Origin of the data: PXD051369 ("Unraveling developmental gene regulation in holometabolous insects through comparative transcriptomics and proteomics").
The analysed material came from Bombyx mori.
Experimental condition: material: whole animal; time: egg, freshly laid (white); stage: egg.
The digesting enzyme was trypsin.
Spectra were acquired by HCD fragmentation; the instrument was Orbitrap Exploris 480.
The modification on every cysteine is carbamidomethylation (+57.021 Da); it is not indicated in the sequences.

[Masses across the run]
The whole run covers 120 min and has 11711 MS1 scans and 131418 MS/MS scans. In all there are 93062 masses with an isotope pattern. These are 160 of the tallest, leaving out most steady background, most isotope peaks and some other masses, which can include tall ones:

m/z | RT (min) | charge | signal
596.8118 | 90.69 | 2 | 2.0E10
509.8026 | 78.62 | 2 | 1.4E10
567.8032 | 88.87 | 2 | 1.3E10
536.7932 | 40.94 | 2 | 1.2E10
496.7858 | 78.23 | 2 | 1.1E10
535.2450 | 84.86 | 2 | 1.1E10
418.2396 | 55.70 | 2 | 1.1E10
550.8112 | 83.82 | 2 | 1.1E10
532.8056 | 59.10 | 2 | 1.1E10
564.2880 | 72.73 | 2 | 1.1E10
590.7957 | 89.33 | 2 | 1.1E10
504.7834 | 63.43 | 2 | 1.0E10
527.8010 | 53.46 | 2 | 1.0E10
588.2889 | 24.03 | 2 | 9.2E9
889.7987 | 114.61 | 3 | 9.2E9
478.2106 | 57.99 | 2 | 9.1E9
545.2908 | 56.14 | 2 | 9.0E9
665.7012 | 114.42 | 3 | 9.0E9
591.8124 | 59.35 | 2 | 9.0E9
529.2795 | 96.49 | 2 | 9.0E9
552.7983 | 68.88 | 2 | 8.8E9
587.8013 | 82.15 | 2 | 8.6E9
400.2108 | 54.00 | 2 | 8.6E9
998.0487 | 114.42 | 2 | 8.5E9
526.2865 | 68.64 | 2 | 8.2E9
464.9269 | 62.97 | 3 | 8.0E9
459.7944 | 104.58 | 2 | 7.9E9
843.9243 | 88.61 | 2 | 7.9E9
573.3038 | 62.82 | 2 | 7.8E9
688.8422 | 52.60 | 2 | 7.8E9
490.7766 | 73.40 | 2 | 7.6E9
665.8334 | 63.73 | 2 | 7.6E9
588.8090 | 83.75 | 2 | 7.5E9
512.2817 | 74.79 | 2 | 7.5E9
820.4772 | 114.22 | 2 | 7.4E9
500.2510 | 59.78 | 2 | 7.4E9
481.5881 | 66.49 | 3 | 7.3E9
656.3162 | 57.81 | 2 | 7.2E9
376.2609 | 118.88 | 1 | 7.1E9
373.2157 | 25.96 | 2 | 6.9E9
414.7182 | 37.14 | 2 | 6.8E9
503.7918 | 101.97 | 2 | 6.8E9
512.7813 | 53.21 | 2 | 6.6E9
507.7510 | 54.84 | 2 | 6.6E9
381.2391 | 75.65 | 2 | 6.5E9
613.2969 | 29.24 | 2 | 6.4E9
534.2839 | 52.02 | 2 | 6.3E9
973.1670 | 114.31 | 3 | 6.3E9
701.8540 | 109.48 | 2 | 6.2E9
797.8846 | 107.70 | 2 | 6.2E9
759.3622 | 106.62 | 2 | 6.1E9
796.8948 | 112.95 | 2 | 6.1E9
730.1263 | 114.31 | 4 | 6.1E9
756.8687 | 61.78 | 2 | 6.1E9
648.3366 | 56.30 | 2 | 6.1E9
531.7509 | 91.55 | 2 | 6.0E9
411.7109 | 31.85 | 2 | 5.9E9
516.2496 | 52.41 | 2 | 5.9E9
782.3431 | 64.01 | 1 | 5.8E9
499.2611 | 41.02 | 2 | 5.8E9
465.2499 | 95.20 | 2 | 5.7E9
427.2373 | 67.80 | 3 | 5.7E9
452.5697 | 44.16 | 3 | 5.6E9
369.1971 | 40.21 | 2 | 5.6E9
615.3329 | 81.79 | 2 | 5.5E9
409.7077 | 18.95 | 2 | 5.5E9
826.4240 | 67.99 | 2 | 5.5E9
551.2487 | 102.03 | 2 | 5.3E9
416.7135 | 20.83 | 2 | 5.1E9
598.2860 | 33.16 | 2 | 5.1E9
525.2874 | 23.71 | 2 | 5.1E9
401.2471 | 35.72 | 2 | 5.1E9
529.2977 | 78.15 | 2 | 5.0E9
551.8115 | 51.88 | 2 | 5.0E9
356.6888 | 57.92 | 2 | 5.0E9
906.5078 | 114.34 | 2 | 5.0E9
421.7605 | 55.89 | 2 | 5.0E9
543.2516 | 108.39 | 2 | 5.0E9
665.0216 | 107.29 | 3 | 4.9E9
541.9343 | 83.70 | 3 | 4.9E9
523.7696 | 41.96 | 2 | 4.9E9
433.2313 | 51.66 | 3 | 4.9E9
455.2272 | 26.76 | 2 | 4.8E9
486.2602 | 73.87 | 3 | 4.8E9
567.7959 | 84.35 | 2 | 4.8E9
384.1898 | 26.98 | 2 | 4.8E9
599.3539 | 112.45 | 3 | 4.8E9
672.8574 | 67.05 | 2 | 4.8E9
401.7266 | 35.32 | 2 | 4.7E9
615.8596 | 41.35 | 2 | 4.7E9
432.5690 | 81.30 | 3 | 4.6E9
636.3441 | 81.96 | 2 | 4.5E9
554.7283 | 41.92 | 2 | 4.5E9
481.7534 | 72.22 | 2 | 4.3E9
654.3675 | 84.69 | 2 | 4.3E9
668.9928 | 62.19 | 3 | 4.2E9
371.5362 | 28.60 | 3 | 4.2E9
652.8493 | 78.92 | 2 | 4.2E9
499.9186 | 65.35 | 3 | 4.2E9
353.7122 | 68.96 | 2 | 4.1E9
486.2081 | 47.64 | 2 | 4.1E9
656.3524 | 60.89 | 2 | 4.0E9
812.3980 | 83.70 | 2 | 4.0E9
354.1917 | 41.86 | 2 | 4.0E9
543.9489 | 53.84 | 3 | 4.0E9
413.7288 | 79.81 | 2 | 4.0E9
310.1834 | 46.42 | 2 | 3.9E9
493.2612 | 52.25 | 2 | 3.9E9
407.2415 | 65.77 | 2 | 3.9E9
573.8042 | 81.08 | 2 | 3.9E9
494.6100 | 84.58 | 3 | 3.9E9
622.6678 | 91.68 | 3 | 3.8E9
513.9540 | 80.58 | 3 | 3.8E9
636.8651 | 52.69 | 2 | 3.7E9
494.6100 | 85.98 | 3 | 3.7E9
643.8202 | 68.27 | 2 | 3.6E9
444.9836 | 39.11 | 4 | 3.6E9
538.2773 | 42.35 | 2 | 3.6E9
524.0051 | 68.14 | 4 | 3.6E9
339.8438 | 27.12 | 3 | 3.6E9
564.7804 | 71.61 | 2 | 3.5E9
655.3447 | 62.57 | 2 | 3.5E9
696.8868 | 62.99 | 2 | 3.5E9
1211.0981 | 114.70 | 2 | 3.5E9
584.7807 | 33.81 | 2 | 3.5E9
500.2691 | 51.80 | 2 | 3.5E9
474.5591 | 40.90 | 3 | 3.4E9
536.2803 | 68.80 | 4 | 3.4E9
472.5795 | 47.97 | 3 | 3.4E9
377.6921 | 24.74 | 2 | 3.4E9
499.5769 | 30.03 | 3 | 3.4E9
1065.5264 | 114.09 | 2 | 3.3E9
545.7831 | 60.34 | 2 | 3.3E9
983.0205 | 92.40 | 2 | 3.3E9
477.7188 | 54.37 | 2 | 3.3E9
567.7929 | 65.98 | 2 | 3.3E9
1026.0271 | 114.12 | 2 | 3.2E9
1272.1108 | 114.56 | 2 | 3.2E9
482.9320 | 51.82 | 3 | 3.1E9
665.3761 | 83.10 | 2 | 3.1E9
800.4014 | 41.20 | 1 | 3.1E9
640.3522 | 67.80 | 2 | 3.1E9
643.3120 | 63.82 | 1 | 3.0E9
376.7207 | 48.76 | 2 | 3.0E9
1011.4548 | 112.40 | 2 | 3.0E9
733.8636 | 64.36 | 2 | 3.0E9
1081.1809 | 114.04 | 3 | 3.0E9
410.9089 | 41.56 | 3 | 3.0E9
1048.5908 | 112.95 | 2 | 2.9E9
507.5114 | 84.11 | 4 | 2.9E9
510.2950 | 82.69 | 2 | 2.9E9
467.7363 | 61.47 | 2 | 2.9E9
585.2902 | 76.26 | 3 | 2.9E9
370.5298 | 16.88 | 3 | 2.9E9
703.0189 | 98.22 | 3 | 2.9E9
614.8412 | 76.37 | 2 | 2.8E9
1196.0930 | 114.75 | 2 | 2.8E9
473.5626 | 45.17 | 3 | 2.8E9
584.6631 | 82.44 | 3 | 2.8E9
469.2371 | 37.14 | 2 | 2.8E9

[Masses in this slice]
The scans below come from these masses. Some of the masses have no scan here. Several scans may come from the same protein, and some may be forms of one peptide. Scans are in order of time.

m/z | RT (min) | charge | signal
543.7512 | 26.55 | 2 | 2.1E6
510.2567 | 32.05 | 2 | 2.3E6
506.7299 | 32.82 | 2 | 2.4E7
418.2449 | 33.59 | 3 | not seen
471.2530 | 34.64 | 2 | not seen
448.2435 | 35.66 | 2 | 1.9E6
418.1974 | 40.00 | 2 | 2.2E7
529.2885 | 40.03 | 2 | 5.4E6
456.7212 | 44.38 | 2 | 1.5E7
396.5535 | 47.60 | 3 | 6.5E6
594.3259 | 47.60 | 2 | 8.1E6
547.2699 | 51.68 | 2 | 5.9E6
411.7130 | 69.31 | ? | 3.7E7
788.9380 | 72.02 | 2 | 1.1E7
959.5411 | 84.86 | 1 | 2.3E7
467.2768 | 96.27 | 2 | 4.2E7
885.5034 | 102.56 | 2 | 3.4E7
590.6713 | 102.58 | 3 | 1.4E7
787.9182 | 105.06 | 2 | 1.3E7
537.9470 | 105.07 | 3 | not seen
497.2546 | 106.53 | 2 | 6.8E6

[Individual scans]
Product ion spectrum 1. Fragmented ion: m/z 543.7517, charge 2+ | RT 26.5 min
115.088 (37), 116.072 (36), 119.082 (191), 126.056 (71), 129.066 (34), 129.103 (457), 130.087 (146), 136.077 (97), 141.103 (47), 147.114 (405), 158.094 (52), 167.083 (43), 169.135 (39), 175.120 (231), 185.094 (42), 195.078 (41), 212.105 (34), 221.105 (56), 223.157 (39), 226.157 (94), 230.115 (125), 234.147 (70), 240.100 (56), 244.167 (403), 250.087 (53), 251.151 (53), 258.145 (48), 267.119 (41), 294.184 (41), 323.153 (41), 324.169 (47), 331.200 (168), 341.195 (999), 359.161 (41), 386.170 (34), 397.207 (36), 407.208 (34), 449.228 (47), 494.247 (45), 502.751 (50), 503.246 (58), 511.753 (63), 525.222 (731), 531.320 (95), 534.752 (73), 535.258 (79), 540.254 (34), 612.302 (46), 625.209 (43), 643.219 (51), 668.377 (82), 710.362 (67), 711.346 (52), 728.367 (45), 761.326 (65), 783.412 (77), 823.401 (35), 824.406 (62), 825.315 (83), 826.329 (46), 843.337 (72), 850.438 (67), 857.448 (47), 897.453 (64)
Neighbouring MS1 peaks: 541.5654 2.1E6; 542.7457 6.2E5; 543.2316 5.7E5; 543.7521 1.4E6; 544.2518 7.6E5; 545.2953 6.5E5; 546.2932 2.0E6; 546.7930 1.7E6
Matches: no reliable match

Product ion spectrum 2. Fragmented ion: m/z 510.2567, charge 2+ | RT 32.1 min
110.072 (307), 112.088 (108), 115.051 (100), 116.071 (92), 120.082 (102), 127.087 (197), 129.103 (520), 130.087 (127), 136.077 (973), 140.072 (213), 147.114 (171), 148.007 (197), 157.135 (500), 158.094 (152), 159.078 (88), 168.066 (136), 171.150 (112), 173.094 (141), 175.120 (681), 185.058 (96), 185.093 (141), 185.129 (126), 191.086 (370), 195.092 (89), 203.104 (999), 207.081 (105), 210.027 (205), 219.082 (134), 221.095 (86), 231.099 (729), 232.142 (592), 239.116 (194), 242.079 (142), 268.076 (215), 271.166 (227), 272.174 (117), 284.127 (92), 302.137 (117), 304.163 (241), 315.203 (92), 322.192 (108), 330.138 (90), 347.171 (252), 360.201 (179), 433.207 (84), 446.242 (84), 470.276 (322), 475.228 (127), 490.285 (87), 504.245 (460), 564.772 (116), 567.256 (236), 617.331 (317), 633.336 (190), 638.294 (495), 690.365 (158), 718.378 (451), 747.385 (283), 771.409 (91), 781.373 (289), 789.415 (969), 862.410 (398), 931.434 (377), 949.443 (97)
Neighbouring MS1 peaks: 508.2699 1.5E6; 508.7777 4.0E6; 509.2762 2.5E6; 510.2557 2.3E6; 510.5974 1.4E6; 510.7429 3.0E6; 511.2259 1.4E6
Matches:
1) TEATIAEER - 99%
Peaks accounted for:
mz,ion
203.10,a2
789.42,y7
231.10,b2
175.12,y1
504.25,y4
718.38,y6
617.33,y5
304.16,y2
158.09,y1-NH3
302.14,b3
112.09,immonium R-NH3
284.13,b3-H2O
771.41,y7-H2O
433.21,y3

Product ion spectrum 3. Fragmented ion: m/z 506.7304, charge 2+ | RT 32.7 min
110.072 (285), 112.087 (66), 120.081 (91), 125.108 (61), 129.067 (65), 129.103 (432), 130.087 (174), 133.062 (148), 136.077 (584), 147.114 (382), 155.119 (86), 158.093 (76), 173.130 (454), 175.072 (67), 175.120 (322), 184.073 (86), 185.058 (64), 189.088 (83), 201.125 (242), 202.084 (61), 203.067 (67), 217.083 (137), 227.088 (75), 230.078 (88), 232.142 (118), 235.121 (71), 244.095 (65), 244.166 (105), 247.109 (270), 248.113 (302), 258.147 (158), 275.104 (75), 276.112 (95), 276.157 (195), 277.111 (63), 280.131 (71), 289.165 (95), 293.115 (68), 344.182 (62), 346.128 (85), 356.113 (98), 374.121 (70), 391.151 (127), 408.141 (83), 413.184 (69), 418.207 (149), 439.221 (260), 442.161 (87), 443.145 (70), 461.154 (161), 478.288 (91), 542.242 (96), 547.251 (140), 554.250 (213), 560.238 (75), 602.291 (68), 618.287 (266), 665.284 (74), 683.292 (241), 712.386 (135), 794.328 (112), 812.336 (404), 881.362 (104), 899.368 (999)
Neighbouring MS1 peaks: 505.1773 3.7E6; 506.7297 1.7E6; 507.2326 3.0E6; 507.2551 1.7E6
Matches:
1) LSEEDYEK - 99%
Peaks accounted for:
mz,ion
899.37,y7
136.08,immonium Y
173.13,a2
129.10,y1-H2O
812.34,y6
147.11,y1
439.22,y3
201.13,b2
683.29,y5
554.25,y4
276.16,y2
130.09,y1-NH3
461.15,internal SEED
258.15,y2-H2O
217.08,internal SE
794.33,y6-H2O
881.36,y7-H2O
356.11,internal EED-H2O
346.13,internal SEE
189.09,internal SE-CO
408.14,internal EDY
275.10,internal YE-H2O
665.28,y5-H2O
374.12,internal EED
293.12,internal YE

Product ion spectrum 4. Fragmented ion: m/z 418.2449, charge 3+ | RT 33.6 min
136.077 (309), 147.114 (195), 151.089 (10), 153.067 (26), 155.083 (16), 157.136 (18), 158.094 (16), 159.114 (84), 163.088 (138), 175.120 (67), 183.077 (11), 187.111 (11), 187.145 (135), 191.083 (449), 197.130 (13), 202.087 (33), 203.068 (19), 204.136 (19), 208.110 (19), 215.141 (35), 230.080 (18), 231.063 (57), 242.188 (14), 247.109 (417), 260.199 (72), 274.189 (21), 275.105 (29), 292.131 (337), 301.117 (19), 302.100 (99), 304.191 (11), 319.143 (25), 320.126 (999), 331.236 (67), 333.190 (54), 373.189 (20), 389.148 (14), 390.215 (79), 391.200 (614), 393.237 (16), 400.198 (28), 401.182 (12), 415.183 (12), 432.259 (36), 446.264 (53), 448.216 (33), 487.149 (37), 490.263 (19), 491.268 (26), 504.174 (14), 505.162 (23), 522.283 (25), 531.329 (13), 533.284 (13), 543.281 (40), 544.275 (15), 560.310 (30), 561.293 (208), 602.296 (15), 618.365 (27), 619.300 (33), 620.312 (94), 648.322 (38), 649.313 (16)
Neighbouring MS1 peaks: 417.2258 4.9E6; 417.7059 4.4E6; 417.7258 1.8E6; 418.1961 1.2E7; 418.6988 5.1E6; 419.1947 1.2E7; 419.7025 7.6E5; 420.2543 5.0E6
Matches:
1) VRHEISVVGTR - 90%
Peaks accounted for:
mz,ion
175.12,y1
333.19,y3
432.26,y4
618.37,y6
522.28,b4
393.24,b3
158.09,y1-NH3
531.33,y5

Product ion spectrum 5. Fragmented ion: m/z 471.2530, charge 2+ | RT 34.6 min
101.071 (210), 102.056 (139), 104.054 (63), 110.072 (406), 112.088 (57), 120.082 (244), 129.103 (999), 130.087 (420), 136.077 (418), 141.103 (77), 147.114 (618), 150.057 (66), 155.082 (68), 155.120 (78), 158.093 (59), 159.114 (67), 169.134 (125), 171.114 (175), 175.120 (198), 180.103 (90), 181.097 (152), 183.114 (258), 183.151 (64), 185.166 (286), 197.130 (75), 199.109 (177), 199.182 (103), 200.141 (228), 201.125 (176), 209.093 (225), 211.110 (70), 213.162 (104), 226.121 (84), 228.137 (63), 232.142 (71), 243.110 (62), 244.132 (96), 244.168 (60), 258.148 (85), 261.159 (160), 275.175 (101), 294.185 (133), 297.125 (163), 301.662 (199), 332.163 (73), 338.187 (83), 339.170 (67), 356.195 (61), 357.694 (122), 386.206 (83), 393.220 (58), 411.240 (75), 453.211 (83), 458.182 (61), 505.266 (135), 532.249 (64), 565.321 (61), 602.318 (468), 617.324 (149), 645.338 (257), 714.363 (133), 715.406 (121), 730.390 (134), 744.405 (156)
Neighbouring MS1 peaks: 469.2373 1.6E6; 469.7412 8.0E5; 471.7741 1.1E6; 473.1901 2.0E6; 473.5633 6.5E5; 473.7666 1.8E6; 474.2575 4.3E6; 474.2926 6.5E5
Matches:
1) EPLPTEQK - 90%
Peaks accounted for:
mz,ion
129.10,y1-H2O
147.11,y1
602.32,y5
130.09,y1-NH3
209.09,b2-H2O
101.07,immonium Q
301.66,y5²⁺
199.11,a2
102.06,a1
505.27,y4
715.41,y6
275.18,y2
244.13,y4-H2O²⁺
258.15,y2-NH3
386.21,y3-H2O

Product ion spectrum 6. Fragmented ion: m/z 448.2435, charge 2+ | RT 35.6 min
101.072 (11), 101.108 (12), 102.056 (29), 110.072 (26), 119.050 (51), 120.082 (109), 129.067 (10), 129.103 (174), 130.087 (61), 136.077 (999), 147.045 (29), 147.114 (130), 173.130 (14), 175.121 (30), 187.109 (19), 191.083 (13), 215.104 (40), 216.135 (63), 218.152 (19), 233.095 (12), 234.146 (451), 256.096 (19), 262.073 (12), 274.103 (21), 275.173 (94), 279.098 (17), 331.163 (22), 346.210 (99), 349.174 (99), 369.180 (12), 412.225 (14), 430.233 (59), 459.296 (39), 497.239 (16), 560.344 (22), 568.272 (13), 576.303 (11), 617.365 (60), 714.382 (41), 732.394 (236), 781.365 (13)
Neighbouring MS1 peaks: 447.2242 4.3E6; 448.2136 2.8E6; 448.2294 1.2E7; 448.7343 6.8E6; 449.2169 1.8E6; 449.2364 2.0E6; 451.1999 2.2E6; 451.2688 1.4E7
Matches:
1) YN[+0.9840]GTLAGAK - 85%
2) something else - 15%
Peaks accounted for:
mz,ion
136.08,immonium Y
732.39,y8
129.10,y1-H2O
147.11,y1
346.21,y4
275.17,y3
130.09,y1-NH3
617.37,y7
714.38,y8-H2O
459.30,y5
560.34,y6
218.15,y2
279.10,b2
101.11,immonium K
262.07,b2-NH3
101.07,internal AG-CO
129.07,internal AG

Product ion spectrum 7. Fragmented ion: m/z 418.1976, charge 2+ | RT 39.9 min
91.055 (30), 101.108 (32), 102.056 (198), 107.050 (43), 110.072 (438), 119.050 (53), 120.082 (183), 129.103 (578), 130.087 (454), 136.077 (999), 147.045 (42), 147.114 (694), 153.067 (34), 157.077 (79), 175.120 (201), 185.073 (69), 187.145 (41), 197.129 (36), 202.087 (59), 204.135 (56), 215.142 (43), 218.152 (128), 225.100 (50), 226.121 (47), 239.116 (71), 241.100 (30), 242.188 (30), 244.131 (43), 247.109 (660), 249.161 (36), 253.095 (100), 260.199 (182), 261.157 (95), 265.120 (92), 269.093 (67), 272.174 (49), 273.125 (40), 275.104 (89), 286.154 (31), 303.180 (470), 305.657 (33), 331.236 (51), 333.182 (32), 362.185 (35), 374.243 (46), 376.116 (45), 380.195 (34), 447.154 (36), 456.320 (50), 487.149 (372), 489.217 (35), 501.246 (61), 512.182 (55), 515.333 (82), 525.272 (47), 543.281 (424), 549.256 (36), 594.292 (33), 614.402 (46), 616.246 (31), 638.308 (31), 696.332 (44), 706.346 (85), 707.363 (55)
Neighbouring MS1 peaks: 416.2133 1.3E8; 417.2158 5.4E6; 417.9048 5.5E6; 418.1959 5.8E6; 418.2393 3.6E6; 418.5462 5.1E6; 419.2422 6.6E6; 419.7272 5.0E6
Matches: unknown

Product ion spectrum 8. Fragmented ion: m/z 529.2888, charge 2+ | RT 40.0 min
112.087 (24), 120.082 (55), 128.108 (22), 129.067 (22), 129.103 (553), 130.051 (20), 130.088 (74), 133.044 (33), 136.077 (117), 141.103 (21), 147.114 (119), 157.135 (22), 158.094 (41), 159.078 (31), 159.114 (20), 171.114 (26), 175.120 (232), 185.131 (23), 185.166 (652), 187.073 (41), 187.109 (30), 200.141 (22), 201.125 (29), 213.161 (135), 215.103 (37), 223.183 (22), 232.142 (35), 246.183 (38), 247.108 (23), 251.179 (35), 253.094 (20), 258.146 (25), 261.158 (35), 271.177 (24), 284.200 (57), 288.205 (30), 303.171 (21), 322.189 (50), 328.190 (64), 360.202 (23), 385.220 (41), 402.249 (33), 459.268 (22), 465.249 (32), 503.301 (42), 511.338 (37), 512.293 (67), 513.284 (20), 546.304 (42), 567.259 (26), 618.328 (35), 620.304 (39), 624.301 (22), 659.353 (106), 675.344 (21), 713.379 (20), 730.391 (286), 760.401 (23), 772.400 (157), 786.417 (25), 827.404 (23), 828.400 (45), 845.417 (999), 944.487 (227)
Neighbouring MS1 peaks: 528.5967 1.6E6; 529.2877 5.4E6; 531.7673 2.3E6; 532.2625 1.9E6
Matches:
1) IVDAEQNIR - 98%
Peaks accounted for:
mz,ion
845.42,y7
185.17,a2
730.39,y6
175.12,y1
944.49,y8
213.16,b2
659.35,y5
328.19,b3
158.09,y1-NH3
187.07,internal DA
385.22,y3-NH3
215.10,internal VD
402.25,y3
159.08,internal DA-CO
187.11,internal VD-CO
288.21,y2
271.18,y2-NH3
112.09,immonium R-NH3
827.40,y7-H2O
513.28,y4-NH3

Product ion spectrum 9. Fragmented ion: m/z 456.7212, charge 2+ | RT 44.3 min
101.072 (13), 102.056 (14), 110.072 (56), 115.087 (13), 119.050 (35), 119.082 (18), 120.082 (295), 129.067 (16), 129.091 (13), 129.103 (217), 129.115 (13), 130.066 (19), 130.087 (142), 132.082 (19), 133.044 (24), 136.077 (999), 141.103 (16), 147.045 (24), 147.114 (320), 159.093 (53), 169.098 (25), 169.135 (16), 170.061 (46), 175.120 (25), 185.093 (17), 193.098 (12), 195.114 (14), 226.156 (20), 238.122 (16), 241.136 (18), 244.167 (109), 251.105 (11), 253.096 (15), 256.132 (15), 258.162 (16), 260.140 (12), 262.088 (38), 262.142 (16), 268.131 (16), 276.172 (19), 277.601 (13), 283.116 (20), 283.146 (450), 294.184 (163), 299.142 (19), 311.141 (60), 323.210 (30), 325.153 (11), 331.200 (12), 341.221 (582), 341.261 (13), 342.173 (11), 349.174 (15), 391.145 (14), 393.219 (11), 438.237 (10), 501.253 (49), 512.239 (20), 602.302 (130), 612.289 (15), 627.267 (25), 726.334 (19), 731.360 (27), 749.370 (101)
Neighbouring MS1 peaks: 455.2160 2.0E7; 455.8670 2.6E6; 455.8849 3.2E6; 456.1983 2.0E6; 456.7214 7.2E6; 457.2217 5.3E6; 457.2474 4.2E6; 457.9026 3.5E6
Matches:
1) YFTCPPK - 99%
Peaks accounted for:
mz,ion
136.08,immonium Y
341.22,y3
283.15,a2
147.11,y1
120.08,immonium F
129.10,y1-H2O
130.09,y1-NH3
602.30,y5
244.17,y2
749.37,y6
311.14,b2
501.25,y4
262.09,internal TC
323.21,y3-H2O
731.36,y6-H2O
133.04,immonium C(cam)
226.16,y2-H2O
195.11,internal PP

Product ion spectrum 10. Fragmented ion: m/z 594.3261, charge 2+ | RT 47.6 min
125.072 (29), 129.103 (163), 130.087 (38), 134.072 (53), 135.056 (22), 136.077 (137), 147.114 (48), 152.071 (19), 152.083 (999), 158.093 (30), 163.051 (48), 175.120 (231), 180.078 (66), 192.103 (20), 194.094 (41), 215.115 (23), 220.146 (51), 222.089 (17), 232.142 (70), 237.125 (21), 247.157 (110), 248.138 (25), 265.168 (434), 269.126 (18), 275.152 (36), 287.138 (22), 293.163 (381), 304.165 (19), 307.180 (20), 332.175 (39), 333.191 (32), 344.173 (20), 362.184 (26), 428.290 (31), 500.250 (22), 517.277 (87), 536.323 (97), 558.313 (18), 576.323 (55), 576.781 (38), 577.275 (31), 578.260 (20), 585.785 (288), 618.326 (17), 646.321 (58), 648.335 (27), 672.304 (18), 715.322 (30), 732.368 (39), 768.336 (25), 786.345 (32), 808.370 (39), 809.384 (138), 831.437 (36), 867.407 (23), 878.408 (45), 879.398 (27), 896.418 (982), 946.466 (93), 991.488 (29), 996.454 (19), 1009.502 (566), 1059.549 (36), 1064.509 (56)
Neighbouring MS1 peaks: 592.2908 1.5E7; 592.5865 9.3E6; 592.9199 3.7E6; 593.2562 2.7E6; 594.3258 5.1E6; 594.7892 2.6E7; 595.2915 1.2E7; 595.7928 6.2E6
Matches:
1) KIDVNASIDGR - 90%
Peaks accounted for:
mz,ion
175.12,y1
946.47,y9
232.14,y2
732.37,y7
831.44,y8
1059.55,y10
158.09,y1-NH3
215.12,y2-NH3
618.33,y6

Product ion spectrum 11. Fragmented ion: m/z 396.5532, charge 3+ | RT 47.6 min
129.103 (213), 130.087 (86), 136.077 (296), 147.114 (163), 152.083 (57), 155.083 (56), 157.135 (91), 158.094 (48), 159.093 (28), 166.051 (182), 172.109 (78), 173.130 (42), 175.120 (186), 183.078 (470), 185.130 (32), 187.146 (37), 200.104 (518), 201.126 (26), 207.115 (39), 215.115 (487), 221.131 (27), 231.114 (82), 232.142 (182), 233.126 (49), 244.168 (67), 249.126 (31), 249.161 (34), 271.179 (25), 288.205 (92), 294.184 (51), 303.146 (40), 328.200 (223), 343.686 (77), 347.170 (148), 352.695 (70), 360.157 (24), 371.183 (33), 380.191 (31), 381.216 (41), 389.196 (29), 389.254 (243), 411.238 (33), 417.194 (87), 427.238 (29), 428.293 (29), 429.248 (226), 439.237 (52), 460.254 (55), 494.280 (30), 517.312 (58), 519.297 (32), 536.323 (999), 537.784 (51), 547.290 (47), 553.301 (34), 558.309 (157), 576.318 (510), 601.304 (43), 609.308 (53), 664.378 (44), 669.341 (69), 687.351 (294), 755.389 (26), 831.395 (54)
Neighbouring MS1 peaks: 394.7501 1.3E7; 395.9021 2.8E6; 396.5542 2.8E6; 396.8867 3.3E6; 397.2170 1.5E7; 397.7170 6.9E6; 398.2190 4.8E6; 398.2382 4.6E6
Matches:
1) KIDVNASIDGR - 99%
Peaks accounted for:
mz,ion
215.12,y2-NH3
175.12,y1
232.14,y2
347.17,y3
460.25,y4
158.09,y1-NH3
547.29,y5
601.30,y6-NH3
553.30,b5-NH3

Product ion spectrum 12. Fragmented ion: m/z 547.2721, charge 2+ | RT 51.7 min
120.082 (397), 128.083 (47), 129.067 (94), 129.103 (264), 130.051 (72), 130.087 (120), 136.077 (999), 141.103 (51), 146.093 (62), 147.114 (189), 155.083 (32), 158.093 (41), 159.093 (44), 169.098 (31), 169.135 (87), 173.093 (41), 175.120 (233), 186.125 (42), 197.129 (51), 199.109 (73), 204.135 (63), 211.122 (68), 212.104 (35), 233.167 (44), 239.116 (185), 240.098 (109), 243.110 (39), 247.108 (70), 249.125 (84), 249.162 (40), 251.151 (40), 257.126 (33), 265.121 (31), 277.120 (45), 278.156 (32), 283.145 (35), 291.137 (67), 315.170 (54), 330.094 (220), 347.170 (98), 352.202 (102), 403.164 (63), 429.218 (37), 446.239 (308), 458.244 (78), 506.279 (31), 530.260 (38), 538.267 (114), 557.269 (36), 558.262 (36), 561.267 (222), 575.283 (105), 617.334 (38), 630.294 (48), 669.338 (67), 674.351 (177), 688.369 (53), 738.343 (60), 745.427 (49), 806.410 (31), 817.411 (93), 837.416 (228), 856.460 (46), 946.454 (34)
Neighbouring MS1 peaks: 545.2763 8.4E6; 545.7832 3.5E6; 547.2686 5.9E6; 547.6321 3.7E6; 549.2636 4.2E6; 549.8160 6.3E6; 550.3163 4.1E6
Matches:
1) QQYLDVGDR - 99%
Peaks accounted for:
mz,ion
136.08,immonium Y
446.24,y4
175.12,y1
837.42,y7
561.27,y5
239.12,b2-H2O
674.35,y6
538.27,parent-H2O²⁺
240.10,b2-NH3
347.17,y3
403.16,b3-NH3
630.29,b5-H2O
158.09,y1-NH3
257.13,b2

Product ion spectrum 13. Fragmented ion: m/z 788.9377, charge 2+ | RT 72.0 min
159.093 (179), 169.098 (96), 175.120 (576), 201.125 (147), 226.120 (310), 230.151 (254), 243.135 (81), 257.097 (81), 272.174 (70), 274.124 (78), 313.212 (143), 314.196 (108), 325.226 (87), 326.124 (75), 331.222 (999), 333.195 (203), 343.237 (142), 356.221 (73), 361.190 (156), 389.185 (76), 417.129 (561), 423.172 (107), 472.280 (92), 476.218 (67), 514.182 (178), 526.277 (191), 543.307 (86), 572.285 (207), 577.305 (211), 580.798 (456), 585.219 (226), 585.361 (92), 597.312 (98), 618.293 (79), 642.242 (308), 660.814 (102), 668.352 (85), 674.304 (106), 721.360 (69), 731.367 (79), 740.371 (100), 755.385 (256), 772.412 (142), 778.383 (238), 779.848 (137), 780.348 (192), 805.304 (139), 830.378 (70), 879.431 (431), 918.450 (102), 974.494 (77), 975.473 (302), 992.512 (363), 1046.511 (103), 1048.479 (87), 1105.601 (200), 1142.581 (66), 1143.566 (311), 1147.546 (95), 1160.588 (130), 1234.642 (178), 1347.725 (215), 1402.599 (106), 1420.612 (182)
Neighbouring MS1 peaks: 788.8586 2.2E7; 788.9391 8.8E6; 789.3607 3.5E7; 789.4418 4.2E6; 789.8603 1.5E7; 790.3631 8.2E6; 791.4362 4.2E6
Matches:
1) TKLELLTGGSPTTMK - 99%
Peaks accounted for:
mz,ion
879.43,y9
992.51,y10
230.15,b2
778.38,y8
1347.73,y13
577.31,y5
1105.60,y11
1234.64,y12
361.19,y3-H2O
343.24,b3
585.36,b5
472.28,b4
325.23,b3-H2O
356.22,internal LEL
721.36,y7

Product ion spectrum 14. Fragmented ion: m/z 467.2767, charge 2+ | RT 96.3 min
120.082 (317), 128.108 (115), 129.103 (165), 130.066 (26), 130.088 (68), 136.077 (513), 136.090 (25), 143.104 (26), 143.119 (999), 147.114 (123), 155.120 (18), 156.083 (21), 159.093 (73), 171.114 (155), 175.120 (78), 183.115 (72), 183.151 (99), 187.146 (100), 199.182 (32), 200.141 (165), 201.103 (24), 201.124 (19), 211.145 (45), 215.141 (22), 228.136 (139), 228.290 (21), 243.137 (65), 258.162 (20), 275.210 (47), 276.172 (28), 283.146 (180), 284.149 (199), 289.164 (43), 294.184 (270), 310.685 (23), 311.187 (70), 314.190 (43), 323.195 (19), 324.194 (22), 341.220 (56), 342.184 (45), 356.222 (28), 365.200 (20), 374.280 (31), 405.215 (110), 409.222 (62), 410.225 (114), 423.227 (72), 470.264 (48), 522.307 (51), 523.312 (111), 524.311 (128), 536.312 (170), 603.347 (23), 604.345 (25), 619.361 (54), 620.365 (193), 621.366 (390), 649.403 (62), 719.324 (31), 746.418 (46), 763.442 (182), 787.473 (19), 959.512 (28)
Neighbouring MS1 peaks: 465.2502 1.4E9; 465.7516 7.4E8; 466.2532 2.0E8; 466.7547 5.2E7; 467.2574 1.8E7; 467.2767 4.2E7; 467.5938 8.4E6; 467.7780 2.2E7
Matches:
1) GINILEFK - 99%
Peaks accounted for:
mz,ion
143.12,a2
120.08,immonium F
294.18,y2
763.44,y6
536.31,y4
129.10,y1-H2O
171.11,b2
147.11,y1
405.22,y3-H2O
423.23,y3
130.09,y1-NH3
649.40,y5
341.22,internal INI
470.26,internal NILE
746.42,y6-NH3
276.17,y2-H2O
356.22,internal ILE

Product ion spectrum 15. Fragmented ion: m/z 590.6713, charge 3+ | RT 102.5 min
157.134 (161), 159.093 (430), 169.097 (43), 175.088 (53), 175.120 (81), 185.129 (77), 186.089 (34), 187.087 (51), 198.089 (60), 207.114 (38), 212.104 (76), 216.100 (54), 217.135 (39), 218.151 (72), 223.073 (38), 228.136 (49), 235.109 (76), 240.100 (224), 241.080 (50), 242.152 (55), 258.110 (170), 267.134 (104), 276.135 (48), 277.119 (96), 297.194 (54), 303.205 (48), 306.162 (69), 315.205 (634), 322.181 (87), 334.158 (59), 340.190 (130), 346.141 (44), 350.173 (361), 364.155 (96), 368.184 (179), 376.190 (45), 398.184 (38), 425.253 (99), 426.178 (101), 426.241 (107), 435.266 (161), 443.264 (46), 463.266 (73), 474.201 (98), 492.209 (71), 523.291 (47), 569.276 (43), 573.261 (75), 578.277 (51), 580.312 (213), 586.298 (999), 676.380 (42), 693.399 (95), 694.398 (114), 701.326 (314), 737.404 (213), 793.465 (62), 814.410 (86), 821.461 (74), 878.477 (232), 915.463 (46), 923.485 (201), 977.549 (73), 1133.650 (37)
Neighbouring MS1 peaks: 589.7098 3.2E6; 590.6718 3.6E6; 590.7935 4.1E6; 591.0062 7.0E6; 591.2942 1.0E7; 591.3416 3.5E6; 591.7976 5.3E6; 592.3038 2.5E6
Matches:
1) ALGAGPGIGVVGGALGGYGVK - 99%
Peaks accounted for:
mz,ion
878.48,y10
580.31,y6
157.13,a2
694.40,b9
693.40,y7
185.13,b2
821.46,y9
977.55,y11
793.47,b10
242.15,b3
303.21,y3
523.29,y5
676.38,b9-H2O
1133.65,y13

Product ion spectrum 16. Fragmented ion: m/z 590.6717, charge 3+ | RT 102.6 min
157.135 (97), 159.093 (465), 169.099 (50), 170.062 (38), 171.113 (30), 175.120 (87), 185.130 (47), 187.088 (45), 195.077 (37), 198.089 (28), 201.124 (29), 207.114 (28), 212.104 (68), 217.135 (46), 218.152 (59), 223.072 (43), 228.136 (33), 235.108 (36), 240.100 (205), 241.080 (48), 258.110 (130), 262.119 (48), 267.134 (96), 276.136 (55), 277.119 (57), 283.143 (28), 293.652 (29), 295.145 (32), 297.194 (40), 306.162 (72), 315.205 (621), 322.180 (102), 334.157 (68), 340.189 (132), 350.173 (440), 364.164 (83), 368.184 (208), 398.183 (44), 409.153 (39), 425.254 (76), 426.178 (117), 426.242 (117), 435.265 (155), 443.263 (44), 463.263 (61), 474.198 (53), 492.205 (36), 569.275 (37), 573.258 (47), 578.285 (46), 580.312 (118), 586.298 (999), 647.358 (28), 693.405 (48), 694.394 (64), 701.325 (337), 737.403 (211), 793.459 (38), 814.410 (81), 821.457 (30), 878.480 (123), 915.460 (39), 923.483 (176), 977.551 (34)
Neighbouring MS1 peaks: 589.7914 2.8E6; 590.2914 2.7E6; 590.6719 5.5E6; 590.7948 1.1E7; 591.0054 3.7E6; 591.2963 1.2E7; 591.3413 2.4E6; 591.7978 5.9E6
The same precursor as scan 15 and at about the same time. Shared peaks include scan 15's b2, b9, b10, y6, y7, y9, y10 and y11.
Matches:
1) ALGAGPGIGVVGGALGGYGVK - 90%
Peaks accounted for:
mz,ion
878.48,y10
580.31,y6
157.14,a2
694.39,b9
693.41,y7
185.13,b2
793.46,b10
977.55,y11
821.46,y9

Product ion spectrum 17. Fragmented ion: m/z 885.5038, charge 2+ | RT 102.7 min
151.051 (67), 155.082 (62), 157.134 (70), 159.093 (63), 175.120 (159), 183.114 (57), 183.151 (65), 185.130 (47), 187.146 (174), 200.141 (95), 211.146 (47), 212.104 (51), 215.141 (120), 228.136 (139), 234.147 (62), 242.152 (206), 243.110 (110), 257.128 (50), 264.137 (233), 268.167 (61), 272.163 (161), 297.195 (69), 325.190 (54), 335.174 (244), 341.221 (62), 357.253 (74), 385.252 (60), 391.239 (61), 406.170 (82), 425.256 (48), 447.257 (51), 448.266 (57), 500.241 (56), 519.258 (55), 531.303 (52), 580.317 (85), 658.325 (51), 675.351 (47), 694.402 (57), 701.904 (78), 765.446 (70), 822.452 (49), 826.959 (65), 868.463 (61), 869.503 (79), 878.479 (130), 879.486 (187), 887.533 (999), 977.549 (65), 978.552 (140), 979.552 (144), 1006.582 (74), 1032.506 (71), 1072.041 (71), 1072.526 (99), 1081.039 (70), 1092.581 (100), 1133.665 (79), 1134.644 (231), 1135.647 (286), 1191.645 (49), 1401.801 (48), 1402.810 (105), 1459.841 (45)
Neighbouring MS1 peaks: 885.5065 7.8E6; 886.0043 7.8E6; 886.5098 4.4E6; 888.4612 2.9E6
The same neutral mass as scan 16, at another charge and at about the same time. The peaks in common include that scan's b2, b9, y6, y10 and y11.
Matches:
1) ALGAGPGIGVVGGALGGYGVK - 90%
Peaks accounted for:
mz,ion
242.15,b3
878.48,y10
580.32,y6
1006.58,b13
157.13,a2
977.55,y11
694.40,b9
185.13,b2

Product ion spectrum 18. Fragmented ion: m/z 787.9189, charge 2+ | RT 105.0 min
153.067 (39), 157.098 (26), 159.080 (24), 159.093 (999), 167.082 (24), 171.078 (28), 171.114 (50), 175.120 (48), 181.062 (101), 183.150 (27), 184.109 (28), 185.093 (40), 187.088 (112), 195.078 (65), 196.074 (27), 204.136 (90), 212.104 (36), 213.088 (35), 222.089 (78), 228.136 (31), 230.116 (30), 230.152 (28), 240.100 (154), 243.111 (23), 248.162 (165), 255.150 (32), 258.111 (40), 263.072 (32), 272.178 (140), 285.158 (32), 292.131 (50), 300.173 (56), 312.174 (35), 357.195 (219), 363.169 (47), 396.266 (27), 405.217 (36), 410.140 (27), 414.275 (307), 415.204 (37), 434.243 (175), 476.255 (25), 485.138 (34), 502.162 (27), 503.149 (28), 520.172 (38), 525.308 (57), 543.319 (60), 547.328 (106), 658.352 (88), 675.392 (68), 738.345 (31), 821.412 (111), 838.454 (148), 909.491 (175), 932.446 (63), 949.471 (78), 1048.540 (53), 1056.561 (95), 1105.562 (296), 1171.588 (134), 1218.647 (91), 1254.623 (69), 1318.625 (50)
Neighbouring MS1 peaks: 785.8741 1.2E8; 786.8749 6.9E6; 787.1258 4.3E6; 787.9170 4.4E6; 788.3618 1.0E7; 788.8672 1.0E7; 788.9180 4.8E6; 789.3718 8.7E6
Matches:
1) GLWIGVQYDEPLGK - 99%
Peaks accounted for:
mz,ion
159.09,immonium W
414.28,y4
1105.56,y10
357.20,b3
272.18,internal LW-CO
821.41,y7
1218.65,y11
204.14,y2
658.35,y6
949.47,y8
932.45,y8-NH3
543.32,y5
525.31,y5-H2O
300.17,internal LW
1048.54,y9
292.13,internal QY
171.11,b2
285.16,internal GVQ
228.14,internal VQ
396.27,y4-H2O
157.10,internal GV

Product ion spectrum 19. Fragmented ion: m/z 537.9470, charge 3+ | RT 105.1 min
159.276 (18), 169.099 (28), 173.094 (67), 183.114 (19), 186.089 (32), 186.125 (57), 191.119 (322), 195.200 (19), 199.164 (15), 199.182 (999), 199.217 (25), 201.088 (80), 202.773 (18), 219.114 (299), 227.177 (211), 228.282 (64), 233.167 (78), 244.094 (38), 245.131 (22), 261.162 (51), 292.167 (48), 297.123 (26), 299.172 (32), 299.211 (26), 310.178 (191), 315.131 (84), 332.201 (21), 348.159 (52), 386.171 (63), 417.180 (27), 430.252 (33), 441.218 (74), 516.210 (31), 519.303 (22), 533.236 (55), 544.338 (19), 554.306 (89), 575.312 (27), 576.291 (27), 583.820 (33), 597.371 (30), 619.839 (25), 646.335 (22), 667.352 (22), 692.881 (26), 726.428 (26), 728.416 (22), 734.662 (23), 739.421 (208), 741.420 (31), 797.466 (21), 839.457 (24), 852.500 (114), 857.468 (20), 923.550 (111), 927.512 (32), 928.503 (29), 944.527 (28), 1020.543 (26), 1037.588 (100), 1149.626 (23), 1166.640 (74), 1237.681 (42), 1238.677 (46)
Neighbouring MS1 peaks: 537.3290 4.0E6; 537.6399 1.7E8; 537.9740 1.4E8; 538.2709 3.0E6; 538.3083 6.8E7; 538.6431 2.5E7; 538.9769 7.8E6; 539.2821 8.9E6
Matches: unassigned

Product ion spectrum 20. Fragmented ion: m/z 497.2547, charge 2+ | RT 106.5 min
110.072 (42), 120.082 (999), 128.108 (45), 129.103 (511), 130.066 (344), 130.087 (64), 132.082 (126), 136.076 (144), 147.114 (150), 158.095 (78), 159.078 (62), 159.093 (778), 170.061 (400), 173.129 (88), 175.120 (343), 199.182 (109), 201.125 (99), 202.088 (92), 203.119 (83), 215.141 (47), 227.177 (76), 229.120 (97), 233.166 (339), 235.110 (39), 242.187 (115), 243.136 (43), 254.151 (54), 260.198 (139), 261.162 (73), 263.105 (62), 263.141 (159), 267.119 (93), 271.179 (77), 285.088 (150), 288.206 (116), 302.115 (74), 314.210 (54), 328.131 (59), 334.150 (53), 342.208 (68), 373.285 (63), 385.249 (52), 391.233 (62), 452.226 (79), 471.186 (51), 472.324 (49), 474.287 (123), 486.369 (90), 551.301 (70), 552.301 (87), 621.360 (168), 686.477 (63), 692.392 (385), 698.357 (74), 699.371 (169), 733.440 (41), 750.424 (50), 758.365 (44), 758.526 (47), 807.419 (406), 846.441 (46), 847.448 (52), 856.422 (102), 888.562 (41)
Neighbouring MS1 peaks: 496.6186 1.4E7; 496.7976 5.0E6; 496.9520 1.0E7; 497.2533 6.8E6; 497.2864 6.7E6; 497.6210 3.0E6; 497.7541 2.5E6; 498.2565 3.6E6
Matches:
1) WDAFWIR - 99%
Peaks accounted for:
mz,ion
120.08,immonium F
159.09,immonium W
807.42,y6
692.39,y5
175.12,y1
621.36,y4
474.29,y3
288.21,y2
158.10,y1-NH3
271.18,y2-NH3
302.12,b2

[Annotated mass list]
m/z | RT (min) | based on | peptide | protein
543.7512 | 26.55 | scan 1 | unknown | -
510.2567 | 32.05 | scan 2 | TEATIAEER | Brain tumor protein (A0A8R2R2J8)
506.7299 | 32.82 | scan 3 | LSEEDYEK | CAP-Gly domain-containing protein (A0A8R1WJW1)
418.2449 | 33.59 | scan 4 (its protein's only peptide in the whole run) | VRHEISVVGTR | U5 small nuclear ribonucleoprotein 40 kDa protein (A0A8R1WFC7) (rests on one peptide)
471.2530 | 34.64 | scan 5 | EPLPTEQK | Carboxylic ester hydrolase (B0FGV8)
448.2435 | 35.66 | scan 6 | YN[+0.9840]GTLAGAK | CAP-Gly domain-containing protein (A0A8R1WJW1)
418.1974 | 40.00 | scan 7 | unknown | -
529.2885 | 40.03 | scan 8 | IVDAEQNIR | Brain tumor protein (A0A8R2R2J8)
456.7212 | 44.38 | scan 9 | YFTCPPK | CAP-Gly domain-containing protein (A0A8R1WJW1)
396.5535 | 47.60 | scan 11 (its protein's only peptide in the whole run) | KIDVNASIDGR | Myotrophin (A0A8R2AM00) (rests on one peptide)
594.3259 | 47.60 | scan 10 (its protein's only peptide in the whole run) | KIDVNASIDGR | Myotrophin (A0A8R2AM00) (rests on one peptide)
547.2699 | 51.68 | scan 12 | QQYLDVGDR | Carboxylic ester hydrolase (B0FGV8)
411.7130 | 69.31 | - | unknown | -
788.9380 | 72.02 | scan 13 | TKLELLTGGSPTTMK | CAP-Gly domain-containing protein (A0A8R1WJW1)
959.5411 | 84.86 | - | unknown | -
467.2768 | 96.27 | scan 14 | GINILEFK | CAP-Gly domain-containing protein (A0A8R1WJW1)
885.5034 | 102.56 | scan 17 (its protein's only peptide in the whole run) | ALGAGPGIGVVGGALGGYGVK | Uncharacterized protein (A0A8R2M2M9) (rests on one peptide)
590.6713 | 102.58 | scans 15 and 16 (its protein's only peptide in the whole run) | ALGAGPGIGVVGGALGGYGVK | Uncharacterized protein (A0A8R2M2M9) (rests on one peptide)
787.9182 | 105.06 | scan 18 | GLWIGVQYDEPLGK | CAP-Gly domain-containing protein (A0A8R1WJW1)
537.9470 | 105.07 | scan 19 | unknown | -
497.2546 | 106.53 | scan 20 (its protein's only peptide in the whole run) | WDAFWIR | Major facilitator superfamily (MFS) profile domain-containing protein (A0A8R1WHI9) (rests on one peptide)

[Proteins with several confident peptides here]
- Scans 2 and 8: 2 peptides of Brain tumor protein (A0A8R2R2J8). These scans cover residues 214-222 and 379-387 of its 869 residues.
- Scans 3, 6, 9, 13, 14 and 18: 6 peptides of CAP-Gly domain-containing protein (A0A8R1WJW1). These scans cover residues 34-56, 111-118, 183-205 and 215-221 of its 247 residues.
- Scans 5 and 12: 2 peptides of Carboxylic ester hydrolase (100141431, B0FGV8). These scans cover residues 249-256 and 530-538 of its 561 residues.